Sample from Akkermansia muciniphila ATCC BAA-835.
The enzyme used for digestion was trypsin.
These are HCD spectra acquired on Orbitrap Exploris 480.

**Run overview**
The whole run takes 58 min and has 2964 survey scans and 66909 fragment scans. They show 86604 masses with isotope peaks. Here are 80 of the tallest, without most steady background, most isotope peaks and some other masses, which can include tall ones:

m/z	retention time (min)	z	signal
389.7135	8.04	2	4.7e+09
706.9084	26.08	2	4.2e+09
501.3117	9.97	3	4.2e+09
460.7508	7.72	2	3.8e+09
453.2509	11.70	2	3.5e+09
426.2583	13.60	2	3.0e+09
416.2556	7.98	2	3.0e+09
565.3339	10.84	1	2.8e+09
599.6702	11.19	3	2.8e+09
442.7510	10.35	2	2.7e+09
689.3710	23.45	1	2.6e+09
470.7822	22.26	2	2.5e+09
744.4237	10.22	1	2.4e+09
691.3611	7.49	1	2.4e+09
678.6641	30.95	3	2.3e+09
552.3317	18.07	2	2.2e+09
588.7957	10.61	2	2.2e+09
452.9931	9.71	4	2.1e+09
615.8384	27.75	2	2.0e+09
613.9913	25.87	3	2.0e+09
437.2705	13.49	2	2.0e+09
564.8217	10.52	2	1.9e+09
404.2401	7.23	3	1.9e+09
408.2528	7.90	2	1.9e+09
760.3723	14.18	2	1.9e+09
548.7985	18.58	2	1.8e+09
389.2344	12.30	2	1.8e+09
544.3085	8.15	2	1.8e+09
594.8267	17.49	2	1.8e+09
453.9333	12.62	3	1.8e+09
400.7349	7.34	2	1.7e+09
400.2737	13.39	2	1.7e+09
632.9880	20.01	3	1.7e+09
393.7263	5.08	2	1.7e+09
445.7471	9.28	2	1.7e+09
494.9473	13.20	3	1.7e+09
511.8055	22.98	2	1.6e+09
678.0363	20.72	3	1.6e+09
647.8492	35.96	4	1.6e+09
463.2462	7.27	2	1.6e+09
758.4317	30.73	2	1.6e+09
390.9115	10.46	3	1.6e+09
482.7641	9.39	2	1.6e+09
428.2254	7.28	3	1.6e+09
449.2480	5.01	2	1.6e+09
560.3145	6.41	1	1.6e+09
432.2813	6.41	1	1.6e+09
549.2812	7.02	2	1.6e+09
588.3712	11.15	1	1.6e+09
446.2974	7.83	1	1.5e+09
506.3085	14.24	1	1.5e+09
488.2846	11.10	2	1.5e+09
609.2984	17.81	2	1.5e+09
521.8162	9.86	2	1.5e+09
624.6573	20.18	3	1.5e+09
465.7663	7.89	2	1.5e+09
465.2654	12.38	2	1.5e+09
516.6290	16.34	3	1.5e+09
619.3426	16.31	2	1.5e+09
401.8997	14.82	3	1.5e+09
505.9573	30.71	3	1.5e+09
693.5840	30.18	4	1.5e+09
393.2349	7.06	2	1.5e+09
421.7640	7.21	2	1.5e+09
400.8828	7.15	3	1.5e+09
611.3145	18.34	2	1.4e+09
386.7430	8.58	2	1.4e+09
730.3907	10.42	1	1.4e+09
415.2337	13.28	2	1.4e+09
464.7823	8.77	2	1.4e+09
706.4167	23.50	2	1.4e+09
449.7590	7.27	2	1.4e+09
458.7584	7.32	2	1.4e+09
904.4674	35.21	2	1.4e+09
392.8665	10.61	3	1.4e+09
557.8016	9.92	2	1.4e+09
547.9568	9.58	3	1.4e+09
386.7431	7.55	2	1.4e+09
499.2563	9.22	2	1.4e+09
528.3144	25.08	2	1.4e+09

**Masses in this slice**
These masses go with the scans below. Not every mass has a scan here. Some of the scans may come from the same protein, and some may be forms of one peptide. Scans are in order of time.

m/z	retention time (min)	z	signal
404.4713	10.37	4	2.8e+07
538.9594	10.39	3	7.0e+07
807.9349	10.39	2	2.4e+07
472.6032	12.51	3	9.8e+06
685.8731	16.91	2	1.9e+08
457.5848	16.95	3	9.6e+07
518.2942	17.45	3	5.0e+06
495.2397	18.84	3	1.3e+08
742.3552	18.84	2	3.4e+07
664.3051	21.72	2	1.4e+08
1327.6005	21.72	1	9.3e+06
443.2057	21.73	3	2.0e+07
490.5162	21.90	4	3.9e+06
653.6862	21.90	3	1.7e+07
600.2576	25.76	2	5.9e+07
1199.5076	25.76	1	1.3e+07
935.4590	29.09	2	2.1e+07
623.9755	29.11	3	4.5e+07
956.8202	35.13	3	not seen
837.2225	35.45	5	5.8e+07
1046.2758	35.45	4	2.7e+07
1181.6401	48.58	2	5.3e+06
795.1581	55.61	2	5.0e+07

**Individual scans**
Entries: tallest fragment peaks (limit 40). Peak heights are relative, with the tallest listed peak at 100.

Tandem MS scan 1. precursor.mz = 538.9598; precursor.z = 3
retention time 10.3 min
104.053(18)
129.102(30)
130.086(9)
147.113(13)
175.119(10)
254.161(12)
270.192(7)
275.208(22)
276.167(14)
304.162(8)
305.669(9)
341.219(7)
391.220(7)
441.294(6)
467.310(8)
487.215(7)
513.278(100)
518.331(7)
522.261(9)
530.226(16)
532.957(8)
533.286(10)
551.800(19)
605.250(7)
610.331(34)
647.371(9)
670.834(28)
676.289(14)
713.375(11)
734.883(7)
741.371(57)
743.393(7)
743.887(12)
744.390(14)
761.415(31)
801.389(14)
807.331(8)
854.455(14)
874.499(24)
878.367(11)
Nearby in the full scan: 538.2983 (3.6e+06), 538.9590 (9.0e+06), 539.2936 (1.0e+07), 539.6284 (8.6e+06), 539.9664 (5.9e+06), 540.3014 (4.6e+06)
Fragment annotation: {"147.113": "y1", "275.208": "y2", "518.331": "y4", "647.371": "y5", "761.415": "y6", "874.499": "y7", "551.800": "y9^2", "270.192": "b2", "513.278": "b4", "610.331": "b5", "305.669": "b5^2", "741.371": "b6", "854.455": "b7", "670.834": "b11^2", "734.883": "b12^2", "129.102": "y1-H2O", "130.086": "y1-NH3", "744.390": "y6-NH3", "713.375": "a6", "532.957": "parent-H2O^3", "533.286": "parent-NH3^3", "487.215": "internal NEKD", "104.053": "imm(M)"}
Sequence: RLQDPMLNEKDKK (0.99)
Source protein: Outer membrane chaperone Skp (OmpH) (Amuc_0405, B2UND1)

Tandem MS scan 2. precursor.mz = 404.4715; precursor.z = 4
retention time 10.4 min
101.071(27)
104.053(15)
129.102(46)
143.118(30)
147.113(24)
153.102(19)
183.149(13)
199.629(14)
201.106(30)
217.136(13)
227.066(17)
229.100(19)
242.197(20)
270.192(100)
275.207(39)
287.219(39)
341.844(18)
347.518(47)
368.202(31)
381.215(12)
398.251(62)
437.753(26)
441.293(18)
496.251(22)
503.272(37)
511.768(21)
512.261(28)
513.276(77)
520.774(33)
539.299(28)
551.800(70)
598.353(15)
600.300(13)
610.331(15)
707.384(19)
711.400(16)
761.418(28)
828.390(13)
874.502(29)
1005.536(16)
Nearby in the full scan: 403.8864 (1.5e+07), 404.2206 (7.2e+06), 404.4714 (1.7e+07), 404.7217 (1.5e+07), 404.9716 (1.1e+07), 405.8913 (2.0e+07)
The same neutral mass as scan 1, in a different charge state and at about the same time. Recurring here: that scan's b2, b4, b5, y1, y2, y6, y7 and y9^2.
Fragment annotation: {"147.113": "y1", "275.207": "y2", "761.418": "y6", "381.215": "y6^2", "874.502": "y7", "437.753": "y7^2", "1005.536": "y8", "503.272": "y8^2", "551.800": "y9^2", "368.202": "y9^3", "270.192": "b2", "398.251": "b3", "199.629": "b3^2", "513.276": "b4", "610.331": "b5", "129.102": "y1-H2O", "496.251": "b4-NH3", "242.197": "a2", "201.106": "internal PM-CO", "229.100": "internal PM", "101.071": "imm(Q)", "104.053": "imm(M)"}
Sequence: RLQDPMLNEKDKK (0.99)
Source protein: Outer membrane chaperone Skp (OmpH) (Amuc_0405, B2UND1)

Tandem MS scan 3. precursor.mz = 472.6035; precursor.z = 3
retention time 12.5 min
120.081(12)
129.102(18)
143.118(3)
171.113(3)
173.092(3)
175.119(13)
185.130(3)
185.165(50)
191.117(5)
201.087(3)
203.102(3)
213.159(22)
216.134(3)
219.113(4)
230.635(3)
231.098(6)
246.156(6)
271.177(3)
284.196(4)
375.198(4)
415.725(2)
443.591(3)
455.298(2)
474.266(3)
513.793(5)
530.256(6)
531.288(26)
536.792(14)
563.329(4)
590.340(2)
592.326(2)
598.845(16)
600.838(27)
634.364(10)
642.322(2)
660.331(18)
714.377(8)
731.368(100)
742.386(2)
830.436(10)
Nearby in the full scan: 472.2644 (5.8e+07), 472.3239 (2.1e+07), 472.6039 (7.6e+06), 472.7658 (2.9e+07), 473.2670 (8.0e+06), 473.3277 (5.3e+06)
Fragment annotation: no assignments
Sequence: none found
A peptide near this m/z would explain some peaks: LVAEGVEAR, 2+, precursor 472.26. Ions: y1 175.119, b2 213.159, y2 246.156, b3 284.196, y3 375.198, y4 474.266, y5 531.288, y6 660.331, y7 731.368, y8 830.436

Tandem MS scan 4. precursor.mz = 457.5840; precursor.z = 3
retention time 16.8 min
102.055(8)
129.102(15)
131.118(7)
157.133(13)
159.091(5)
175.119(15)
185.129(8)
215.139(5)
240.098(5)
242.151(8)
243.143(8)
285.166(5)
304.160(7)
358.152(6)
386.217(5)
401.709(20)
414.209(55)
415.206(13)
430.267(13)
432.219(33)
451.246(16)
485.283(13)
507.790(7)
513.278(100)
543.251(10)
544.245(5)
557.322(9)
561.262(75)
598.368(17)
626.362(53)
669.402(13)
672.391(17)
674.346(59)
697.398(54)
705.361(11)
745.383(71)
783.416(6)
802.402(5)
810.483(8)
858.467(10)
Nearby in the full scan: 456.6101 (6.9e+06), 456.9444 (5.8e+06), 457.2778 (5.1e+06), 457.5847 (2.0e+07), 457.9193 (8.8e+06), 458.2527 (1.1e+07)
Fragment annotation: {"175.119": "y1", "304.160": "y2", "432.219": "y3", "561.262": "y4", "674.346": "y5", "745.383": "y6", "858.467": "y7", "285.166": "b2", "414.209": "b3", "513.278": "b4", "626.362": "b5", "697.398": "b6", "810.483": "b7", "543.251": "y4-H2O", "386.217": "a3", "485.283": "a4", "598.368": "a5", "669.402": "a6", "157.133": "internal IA-CO", "185.129": "internal IA", "102.055": "imm(E)"}
Sequence: RQEVIALEQER (0.99)
Source protein: Outer membrane chaperone Skp (OmpH) (Amuc_0405, B2UND1)

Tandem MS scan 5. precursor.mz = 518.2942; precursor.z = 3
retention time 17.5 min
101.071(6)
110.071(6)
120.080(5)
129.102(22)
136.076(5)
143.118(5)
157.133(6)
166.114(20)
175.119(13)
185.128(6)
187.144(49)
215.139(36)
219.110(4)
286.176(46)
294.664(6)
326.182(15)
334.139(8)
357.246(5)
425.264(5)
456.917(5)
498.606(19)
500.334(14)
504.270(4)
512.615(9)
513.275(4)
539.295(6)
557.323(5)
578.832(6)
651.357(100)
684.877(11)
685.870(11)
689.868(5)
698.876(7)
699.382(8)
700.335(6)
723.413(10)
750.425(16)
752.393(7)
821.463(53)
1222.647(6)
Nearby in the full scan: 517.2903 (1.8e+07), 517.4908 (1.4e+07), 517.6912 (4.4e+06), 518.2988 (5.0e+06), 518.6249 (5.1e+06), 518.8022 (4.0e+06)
Fragment annotation: {"175.119": "y1", "166.114": "y2^2", "294.664": "y4^2", "557.323": "y9^2", "685.870": "y11^2", "539.295": "b4", "723.413": "b6", "1222.647": "b10", "689.868": "b11^2", "700.335": "y5-NH3", "512.615": "parent-NH3^3", "101.071": "imm(Q)"}
Sequence: (+26)-RQEVIALEQERR (0.75)
Source protein: Outer membrane chaperone Skp (OmpH) (Amuc_0405, B2UND1), if the peptide is right

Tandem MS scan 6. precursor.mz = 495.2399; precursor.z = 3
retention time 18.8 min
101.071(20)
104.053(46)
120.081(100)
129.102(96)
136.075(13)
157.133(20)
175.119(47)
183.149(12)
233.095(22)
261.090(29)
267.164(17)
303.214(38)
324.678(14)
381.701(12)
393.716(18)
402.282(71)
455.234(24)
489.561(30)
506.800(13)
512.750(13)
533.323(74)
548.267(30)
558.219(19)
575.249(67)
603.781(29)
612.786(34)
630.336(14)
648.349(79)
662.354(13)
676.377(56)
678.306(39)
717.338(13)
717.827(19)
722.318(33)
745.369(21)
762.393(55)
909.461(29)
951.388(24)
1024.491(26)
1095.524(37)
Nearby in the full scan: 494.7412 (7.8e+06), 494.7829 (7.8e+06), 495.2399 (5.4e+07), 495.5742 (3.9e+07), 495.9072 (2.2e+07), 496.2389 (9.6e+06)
Fragment annotation: {"175.119": "y1", "303.214": "y2", "402.282": "y3", "533.323": "y4", "267.164": "y4^2", "648.349": "y5", "324.678": "y5^2", "762.393": "y6", "381.701": "y6^2", "909.461": "y7", "455.234": "y7^2", "1024.491": "y8", "512.750": "y8^2", "1095.524": "y9", "548.267": "y9^2", "612.786": "y10^2", "678.306": "y11^2", "575.249": "b5", "722.318": "b6", "951.388": "b8", "630.336": "y5-H2O", "745.369": "y6-NH3", "603.781": "y10-H2O^2", "558.219": "b5-NH3", "489.561": "parent-NH3^3", "233.095": "internal ME-CO", "261.090": "internal ME", "104.053": "imm(M)", "120.081": "imm(F)"}
Sequence: KMEADFNDMVKR (0.99)
Source protein: Outer membrane chaperone Skp (OmpH) (Amuc_0405, B2UND1)

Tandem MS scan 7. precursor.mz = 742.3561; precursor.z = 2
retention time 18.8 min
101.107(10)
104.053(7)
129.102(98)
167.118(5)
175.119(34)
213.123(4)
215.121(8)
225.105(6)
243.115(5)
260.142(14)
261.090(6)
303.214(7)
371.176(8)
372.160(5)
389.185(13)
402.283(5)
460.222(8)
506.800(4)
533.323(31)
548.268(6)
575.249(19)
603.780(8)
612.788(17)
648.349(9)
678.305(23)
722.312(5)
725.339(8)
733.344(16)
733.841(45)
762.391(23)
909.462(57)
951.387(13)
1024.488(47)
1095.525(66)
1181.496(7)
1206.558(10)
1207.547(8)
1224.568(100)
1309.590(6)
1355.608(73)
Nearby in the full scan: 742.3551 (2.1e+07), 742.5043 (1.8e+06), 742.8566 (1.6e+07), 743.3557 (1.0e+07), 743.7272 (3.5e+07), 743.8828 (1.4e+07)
Same neutral mass as scan 6, at another charge and at about the same time. Shared peaks include that scan's y5, y6, y7, y8, y9, y9^2, y10^2 and y11^2.
Fragment annotation: {"175.119": "y1", "303.214": "y2", "402.283": "y3", "533.323": "y4", "648.349": "y5", "762.391": "y6", "909.462": "y7", "1024.488": "y8", "1095.525": "y9", "548.268": "y9^2", "1224.568": "y10", "612.788": "y10^2", "1355.608": "y11", "678.305": "y11^2", "260.142": "b2", "389.185": "b3", "460.222": "b4", "575.249": "b5", "722.312": "b6", "951.387": "b8", "1181.496": "b10", "1309.590": "b11", "1206.558": "y10-H2O", "1207.547": "y10-NH3", "603.780": "y10-H2O^2", "243.115": "b2-NH3", "371.176": "b3-H2O", "372.160": "b3-NH3", "101.107": "a1", "733.344": "parent-H2O^2", "733.841": "parent-NH3^2", "261.090": "internal ME", "104.053": "imm(M)"}
Sequence: KMEADFNDMVKR (0.99)
Source protein: Outer membrane chaperone Skp (OmpH) (Amuc_0405, B2UND1)

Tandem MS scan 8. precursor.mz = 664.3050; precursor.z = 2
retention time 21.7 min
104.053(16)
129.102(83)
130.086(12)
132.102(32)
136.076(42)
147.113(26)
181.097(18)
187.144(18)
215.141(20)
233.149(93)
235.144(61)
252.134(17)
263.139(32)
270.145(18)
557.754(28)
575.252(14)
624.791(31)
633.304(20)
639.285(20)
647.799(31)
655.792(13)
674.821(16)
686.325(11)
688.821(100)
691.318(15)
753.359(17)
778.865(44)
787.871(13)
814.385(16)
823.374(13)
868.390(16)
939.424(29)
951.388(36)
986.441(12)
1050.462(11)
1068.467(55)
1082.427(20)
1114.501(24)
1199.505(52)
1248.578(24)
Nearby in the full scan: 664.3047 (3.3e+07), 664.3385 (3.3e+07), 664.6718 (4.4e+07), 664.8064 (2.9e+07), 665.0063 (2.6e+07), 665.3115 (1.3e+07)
Compared with scan 7, the neutral mass is about 156.10 Da lighter. Recurring here: scan 7's b5 and b8. Moved by the same mass: scan 7's y2 to 147.113 (y1 here), y7 to 753.359 (y6 here), y8 to 868.390 (y7 here), y9 to 939.424 (y8 here), y10 to 1068.467 (y9 here).
Fragment annotation: {"147.113": "y1", "753.359": "y6", "868.390": "y7", "939.424": "y8", "1068.467": "y9", "1199.505": "y10", "575.252": "b5", "951.388": "b8", "1082.427": "b9", "129.102": "y1-H2O", "130.086": "y1-NH3", "1050.462": "y9-H2O", "655.792": "parent-NH3^2", "104.053": "imm(M)"}
Sequence: KMEADFNDMVK (0.99)
Source protein: Outer membrane chaperone Skp (OmpH) (Amuc_0405, B2UND1)

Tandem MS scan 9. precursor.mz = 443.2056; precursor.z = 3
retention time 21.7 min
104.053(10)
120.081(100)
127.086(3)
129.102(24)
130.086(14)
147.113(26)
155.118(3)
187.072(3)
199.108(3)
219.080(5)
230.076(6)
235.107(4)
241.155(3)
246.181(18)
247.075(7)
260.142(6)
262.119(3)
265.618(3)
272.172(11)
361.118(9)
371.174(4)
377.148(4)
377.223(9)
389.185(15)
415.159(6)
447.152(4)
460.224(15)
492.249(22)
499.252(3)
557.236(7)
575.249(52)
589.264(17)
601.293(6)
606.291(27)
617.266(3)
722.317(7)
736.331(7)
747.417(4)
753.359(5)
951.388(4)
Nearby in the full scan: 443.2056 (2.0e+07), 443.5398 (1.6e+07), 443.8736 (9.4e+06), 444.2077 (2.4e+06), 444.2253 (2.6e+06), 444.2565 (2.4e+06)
The same neutral mass as scan 8, in a different charge state and at about the same time. Recurring here: that scan's b5, b8, y1 and y6.
Fragment annotation: {"147.113": "y1", "246.181": "y2", "377.223": "y3", "492.249": "y4", "606.291": "y5", "753.359": "y6", "260.142": "b2", "389.185": "b3", "460.224": "b4", "575.249": "b5", "722.317": "b6", "951.388": "b8", "129.102": "y1-H2O", "130.086": "y1-NH3", "589.264": "y5-NH3", "736.331": "y6-NH3", "371.174": "b3-H2O", "557.236": "b5-H2O", "187.072": "internal AD", "219.080": "internal DM-CO", "230.076": "internal ND", "247.075": "internal DM", "262.119": "internal FN", "361.118": "internal NDM", "377.148": "internal DFN", "447.152": "internal MEAD", "104.053": "imm(M)", "120.081": "imm(F)"}
Sequence: KMEADFNDMVK (0.99)
Source protein: Outer membrane chaperone Skp (OmpH) (Amuc_0405, B2UND1)

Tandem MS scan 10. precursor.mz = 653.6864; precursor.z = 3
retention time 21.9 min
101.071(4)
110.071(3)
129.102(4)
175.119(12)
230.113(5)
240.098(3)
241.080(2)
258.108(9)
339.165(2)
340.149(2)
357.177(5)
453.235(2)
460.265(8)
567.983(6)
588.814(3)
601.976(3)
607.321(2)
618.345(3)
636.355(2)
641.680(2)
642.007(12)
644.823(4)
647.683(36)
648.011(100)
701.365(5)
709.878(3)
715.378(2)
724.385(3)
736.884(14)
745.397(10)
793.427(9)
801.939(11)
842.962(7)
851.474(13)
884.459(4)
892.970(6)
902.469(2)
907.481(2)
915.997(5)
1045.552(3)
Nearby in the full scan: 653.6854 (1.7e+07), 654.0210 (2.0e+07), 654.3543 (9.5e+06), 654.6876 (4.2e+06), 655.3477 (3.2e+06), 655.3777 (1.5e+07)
Fragment annotation: {"175.119": "y1", "607.321": "y5", "460.265": "y7^2", "588.814": "y9^2", "709.878": "y11^2", "745.397": "y12^2", "801.939": "y13^2", "851.474": "y14^2", "567.983": "y14^3", "915.997": "y15^2", "258.108": "b2", "357.177": "b3", "892.970": "b15^2", "644.823": "y10-NH3^2", "701.365": "y11-NH3^2", "736.884": "y12-NH3^2", "793.427": "y13-NH3^2", "842.962": "y14-NH3^2", "907.481": "y15-NH3^2", "240.098": "b2-H2O", "241.080": "b2-NH3", "339.165": "b3-H2O", "340.149": "b3-NH3", "453.235": "b4-NH3", "884.459": "b15-NH3^2", "101.071": "a1", "230.113": "a2", "647.683": "parent-H2O^3", "648.011": "parent-NH3^3"}
Sequence: QEVIALEQERRGFVER (0.99)
Source protein: Outer membrane chaperone Skp (OmpH) (Amuc_0405, B2UND1)

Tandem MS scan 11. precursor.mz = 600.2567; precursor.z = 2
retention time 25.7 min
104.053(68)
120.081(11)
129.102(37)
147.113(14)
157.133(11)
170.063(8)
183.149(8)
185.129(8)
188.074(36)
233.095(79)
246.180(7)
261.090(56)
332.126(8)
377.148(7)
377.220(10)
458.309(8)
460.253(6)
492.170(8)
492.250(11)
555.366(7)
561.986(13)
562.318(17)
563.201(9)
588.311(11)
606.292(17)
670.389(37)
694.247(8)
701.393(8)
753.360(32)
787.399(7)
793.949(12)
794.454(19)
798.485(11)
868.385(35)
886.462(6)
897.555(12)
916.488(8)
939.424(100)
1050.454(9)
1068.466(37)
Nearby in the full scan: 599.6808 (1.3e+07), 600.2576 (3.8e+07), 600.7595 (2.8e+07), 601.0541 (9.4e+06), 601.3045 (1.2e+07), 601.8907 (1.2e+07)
Compared with scan 9, this peptide measures about 128.10 Da lighter. Recurring here: that scan's y1, y2, y3, y4, y5 and y6. Moved by the same mass: that scan's b3 to 261.090 (b2 here), b4 to 332.126 (b3 here).
Fragment annotation: {"147.113": "y1", "246.180": "y2", "377.220": "y3", "492.250": "y4", "606.292": "y5", "753.360": "y6", "868.385": "y7", "939.424": "y8", "1068.466": "y9", "261.090": "b2", "332.126": "b3", "129.102": "y1-H2O", "1050.454": "y9-H2O", "233.095": "a2", "492.170": "internal DFND", "104.053": "imm(M)", "120.081": "imm(F)"}
Sequence: MEADFNDMVK (0.99)
Source protein: Outer membrane chaperone Skp (OmpH) (Amuc_0405, B2UND1)
Further peaks fit a co-eluting peptide: IADLNKQVSQLQGEVR, 3+, precursor 600.00. Ions: b2 185.129, y4 460.253, y5 588.311, y6 701.393, y8 916.488

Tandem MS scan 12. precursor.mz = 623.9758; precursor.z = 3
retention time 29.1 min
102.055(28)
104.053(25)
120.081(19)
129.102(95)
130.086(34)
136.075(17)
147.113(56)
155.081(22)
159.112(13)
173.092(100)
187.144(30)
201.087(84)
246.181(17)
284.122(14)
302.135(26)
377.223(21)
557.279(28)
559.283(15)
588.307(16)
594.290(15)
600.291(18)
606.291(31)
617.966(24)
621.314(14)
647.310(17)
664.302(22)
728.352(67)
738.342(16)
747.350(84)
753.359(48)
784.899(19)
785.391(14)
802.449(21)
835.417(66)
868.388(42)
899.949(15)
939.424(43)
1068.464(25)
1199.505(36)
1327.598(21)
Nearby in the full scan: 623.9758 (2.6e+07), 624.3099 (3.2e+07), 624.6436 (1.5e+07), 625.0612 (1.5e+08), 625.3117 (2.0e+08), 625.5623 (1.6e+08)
Against scan 8, this peptide measures about 542.31 Da heavier. Shared peaks include that scan's y1, y6, y7, y8, y9 and y10.
Fragment annotation: {"147.113": "y1", "246.181": "y2", "377.223": "y3", "606.291": "y5", "753.359": "y6", "868.388": "y7", "939.424": "y8", "1068.464": "y9", "1199.505": "y10", "1327.598": "y11", "664.302": "y11^2", "728.352": "y12^2", "784.899": "y13^2", "835.417": "y14^2", "557.279": "y14^3", "600.291": "y15^3", "201.087": "b2", "302.135": "b3", "802.449": "b7", "559.283": "b10^2", "747.350": "b13^2", "129.102": "y1-H2O", "130.086": "y1-NH3", "284.122": "b3-H2O", "738.342": "b13-H2O^2", "173.092": "a2", "617.966": "parent-H2O^3", "102.055": "imm(E)", "104.053": "imm(M)", "120.081": "imm(F)"}
Sequence: AETIKKMEADFNDMVK (0.99)
Source protein: Outer membrane chaperone Skp (OmpH) (Amuc_0405, B2UND1)

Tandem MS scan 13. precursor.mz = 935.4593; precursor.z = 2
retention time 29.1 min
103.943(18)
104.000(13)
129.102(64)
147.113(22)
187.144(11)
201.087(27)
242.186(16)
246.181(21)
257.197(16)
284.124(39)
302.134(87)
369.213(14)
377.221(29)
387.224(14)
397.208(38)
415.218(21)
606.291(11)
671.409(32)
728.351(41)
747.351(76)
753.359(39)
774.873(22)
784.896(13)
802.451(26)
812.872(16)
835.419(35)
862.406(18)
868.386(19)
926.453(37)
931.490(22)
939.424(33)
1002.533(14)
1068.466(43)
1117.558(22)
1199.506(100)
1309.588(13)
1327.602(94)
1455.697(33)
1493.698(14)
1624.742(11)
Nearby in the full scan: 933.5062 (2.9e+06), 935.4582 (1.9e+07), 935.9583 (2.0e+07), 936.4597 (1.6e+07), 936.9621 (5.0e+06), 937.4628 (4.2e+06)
Same neutral mass as scan 12, in a different charge state and at about the same time. The peaks in common include scan 12's y7, y8, y9, y10, y11, y12^2, y13^2 and y14^2.
Fragment annotation: {"147.113": "y1", "246.181": "y2", "377.221": "y3", "606.291": "y5", "753.359": "y6", "868.386": "y7", "939.424": "y8", "1068.466": "y9", "1199.506": "y10", "1327.602": "y11", "1455.697": "y12", "728.351": "y12^2", "784.896": "y13^2", "835.419": "y14^2", "201.087": "b2", "302.134": "b3", "415.218": "b4", "671.409": "b6", "802.451": "b7", "931.490": "b8", "1002.533": "b9", "1117.558": "b10", "1493.698": "b13", "747.351": "b13^2", "1624.742": "b14", "812.872": "b14^2", "862.406": "b15^2", "129.102": "y1-H2O", "1309.588": "y11-H2O", "284.124": "b3-H2O", "397.208": "b4-H2O", "387.224": "a4", "926.453": "parent-H2O^2", "242.186": "internal IK", "257.197": "internal KK"}
Sequence: AETIKKMEADFNDMVK (0.99)
Source protein: Outer membrane chaperone Skp (OmpH) (Amuc_0405, B2UND1)

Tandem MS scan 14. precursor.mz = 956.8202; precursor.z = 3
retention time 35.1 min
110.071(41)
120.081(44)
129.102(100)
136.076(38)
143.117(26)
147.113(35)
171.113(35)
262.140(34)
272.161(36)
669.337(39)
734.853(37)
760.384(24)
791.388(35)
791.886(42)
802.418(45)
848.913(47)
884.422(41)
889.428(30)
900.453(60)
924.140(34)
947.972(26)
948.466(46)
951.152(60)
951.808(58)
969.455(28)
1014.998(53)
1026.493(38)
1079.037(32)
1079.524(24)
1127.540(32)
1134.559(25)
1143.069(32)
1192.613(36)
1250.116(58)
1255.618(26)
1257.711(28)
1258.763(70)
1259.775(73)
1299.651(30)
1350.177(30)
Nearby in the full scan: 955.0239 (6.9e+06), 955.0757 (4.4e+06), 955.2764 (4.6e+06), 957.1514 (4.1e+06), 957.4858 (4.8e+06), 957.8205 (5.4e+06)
Fragment annotation: {"147.113": "y1", "262.140": "y2", "760.384": "y7", "889.428": "y8", "1026.493": "y9", "1127.540": "y10", "1255.618": "y11", "791.388": "y13^2", "884.422": "y15^2", "171.113": "b2", "272.161": "b3", "129.102": "y1-H2O", "143.117": "a2", "951.152": "parent-NH3^3", "110.071": "imm(H)", "120.081": "imm(F)", "136.076": "imm(Y)", "791.886": "y13^2 isotope"}
Sequence: VATVDVQKLFADYYKTHEAQAEVDK (0.90)
Source protein: Outer membrane chaperone Skp (OmpH) (Amuc_0405, B2UND1)

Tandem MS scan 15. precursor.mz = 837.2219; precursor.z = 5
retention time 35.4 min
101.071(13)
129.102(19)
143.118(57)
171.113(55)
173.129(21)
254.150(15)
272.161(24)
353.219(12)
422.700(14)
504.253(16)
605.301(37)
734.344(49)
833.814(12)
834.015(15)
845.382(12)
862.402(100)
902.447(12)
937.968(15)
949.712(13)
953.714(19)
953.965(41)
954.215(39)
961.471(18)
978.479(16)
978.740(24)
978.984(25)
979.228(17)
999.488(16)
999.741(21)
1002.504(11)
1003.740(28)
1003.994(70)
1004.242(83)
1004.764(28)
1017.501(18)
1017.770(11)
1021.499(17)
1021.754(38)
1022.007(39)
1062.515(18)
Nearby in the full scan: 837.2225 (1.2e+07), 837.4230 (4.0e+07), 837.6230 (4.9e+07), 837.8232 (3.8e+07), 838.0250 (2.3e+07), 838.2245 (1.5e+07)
Fragment annotation: {"504.253": "y4", "605.301": "y5", "734.344": "y6", "862.402": "y7", "961.471": "y8", "1062.515": "y9", "902.447": "y16^2", "937.968": "y17^2", "171.113": "b2", "272.161": "b3", "845.382": "y7-NH3", "422.700": "y7-H2O^2", "254.150": "b3-H2O", "353.219": "b4-H2O", "143.118": "a2", "833.814": "parent-NH3^5", "101.071": "imm(Q)", "834.015": "parent-NH3^5 isotope"}
Sequence: VATVDVQKLFADYYKTHEAQAEVDKAAQTVQETNNTR (0.90)
Source protein: Outer membrane chaperone Skp (OmpH) (Amuc_0405, B2UND1)

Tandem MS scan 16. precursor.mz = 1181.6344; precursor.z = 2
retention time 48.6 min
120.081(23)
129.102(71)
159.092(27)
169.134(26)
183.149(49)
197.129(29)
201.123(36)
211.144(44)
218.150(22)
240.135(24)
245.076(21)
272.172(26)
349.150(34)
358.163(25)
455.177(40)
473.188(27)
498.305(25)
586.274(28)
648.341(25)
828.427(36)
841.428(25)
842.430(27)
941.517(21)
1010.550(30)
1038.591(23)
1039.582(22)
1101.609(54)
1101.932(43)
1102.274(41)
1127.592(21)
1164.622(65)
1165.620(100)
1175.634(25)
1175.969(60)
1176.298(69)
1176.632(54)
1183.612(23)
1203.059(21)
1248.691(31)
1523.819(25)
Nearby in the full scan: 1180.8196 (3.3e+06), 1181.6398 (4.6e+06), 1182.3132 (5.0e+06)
Fragment annotation: no assignments
Sequence: unassigned

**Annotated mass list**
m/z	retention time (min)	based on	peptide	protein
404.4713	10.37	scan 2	RLQDPMLNEKDKK	Outer membrane chaperone Skp (OmpH) (B2UND1)
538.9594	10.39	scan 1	RLQDPMLNEKDKK	Outer membrane chaperone Skp (OmpH) (B2UND1)
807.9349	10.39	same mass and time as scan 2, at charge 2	RLQDPMLNEKDKK	Outer membrane chaperone Skp (OmpH) (B2UND1)
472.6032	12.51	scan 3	not assigned	-
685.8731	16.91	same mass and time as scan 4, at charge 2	RQEVIALEQER	Outer membrane chaperone Skp (OmpH) (B2UND1)
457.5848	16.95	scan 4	RQEVIALEQER	Outer membrane chaperone Skp (OmpH) (B2UND1)
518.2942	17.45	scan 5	(+26)-RQEVIALEQERR (uncertain)	Outer membrane chaperone Skp (OmpH) (B2UND1), if the peptide is right
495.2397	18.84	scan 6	KMEADFNDMVKR	Outer membrane chaperone Skp (OmpH) (B2UND1)
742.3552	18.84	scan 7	KMEADFNDMVKR	Outer membrane chaperone Skp (OmpH) (B2UND1)
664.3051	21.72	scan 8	KMEADFNDMVK	Outer membrane chaperone Skp (OmpH) (B2UND1)
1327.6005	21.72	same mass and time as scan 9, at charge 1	KMEADFNDMVK	Outer membrane chaperone Skp (OmpH) (B2UND1)
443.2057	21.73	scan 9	KMEADFNDMVK	Outer membrane chaperone Skp (OmpH) (B2UND1)
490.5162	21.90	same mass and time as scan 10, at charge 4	QEVIALEQERRGFVER	Outer membrane chaperone Skp (OmpH) (B2UND1)
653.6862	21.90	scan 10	QEVIALEQERRGFVER	Outer membrane chaperone Skp (OmpH) (B2UND1)
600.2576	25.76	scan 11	MEADFNDMVK	Outer membrane chaperone Skp (OmpH) (B2UND1)
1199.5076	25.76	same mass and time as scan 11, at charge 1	MEADFNDMVK	Outer membrane chaperone Skp (OmpH) (B2UND1)
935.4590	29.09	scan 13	AETIKKMEADFNDMVK	Outer membrane chaperone Skp (OmpH) (B2UND1)
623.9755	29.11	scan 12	AETIKKMEADFNDMVK	Outer membrane chaperone Skp (OmpH) (B2UND1)
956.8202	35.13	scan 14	VATVDVQKLFADYYKTHEAQAEVDK	Outer membrane chaperone Skp (OmpH) (B2UND1)
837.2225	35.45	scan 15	VATVDVQKLFADYYKTHEAQAEVDKAAQTVQETNNTR	Outer membrane chaperone Skp (OmpH) (B2UND1)
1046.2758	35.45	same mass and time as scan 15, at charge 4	VATVDVQKLFADYYKTHEAQAEVDKAAQTVQETNNTR	Outer membrane chaperone Skp (OmpH) (B2UND1)
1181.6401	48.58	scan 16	not assigned	-
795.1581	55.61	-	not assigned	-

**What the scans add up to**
- Scans 1, 2, 4, 6, 7, 8, 9, 10, 11, 12, 13, 14 and 15: 9 peptides of Outer membrane chaperone Skp (OmpH) (Amuc_0405, B2UND1). These scans cover residues 26-91 and 101-117 of its 211 residues. Scan 5 may belong here too.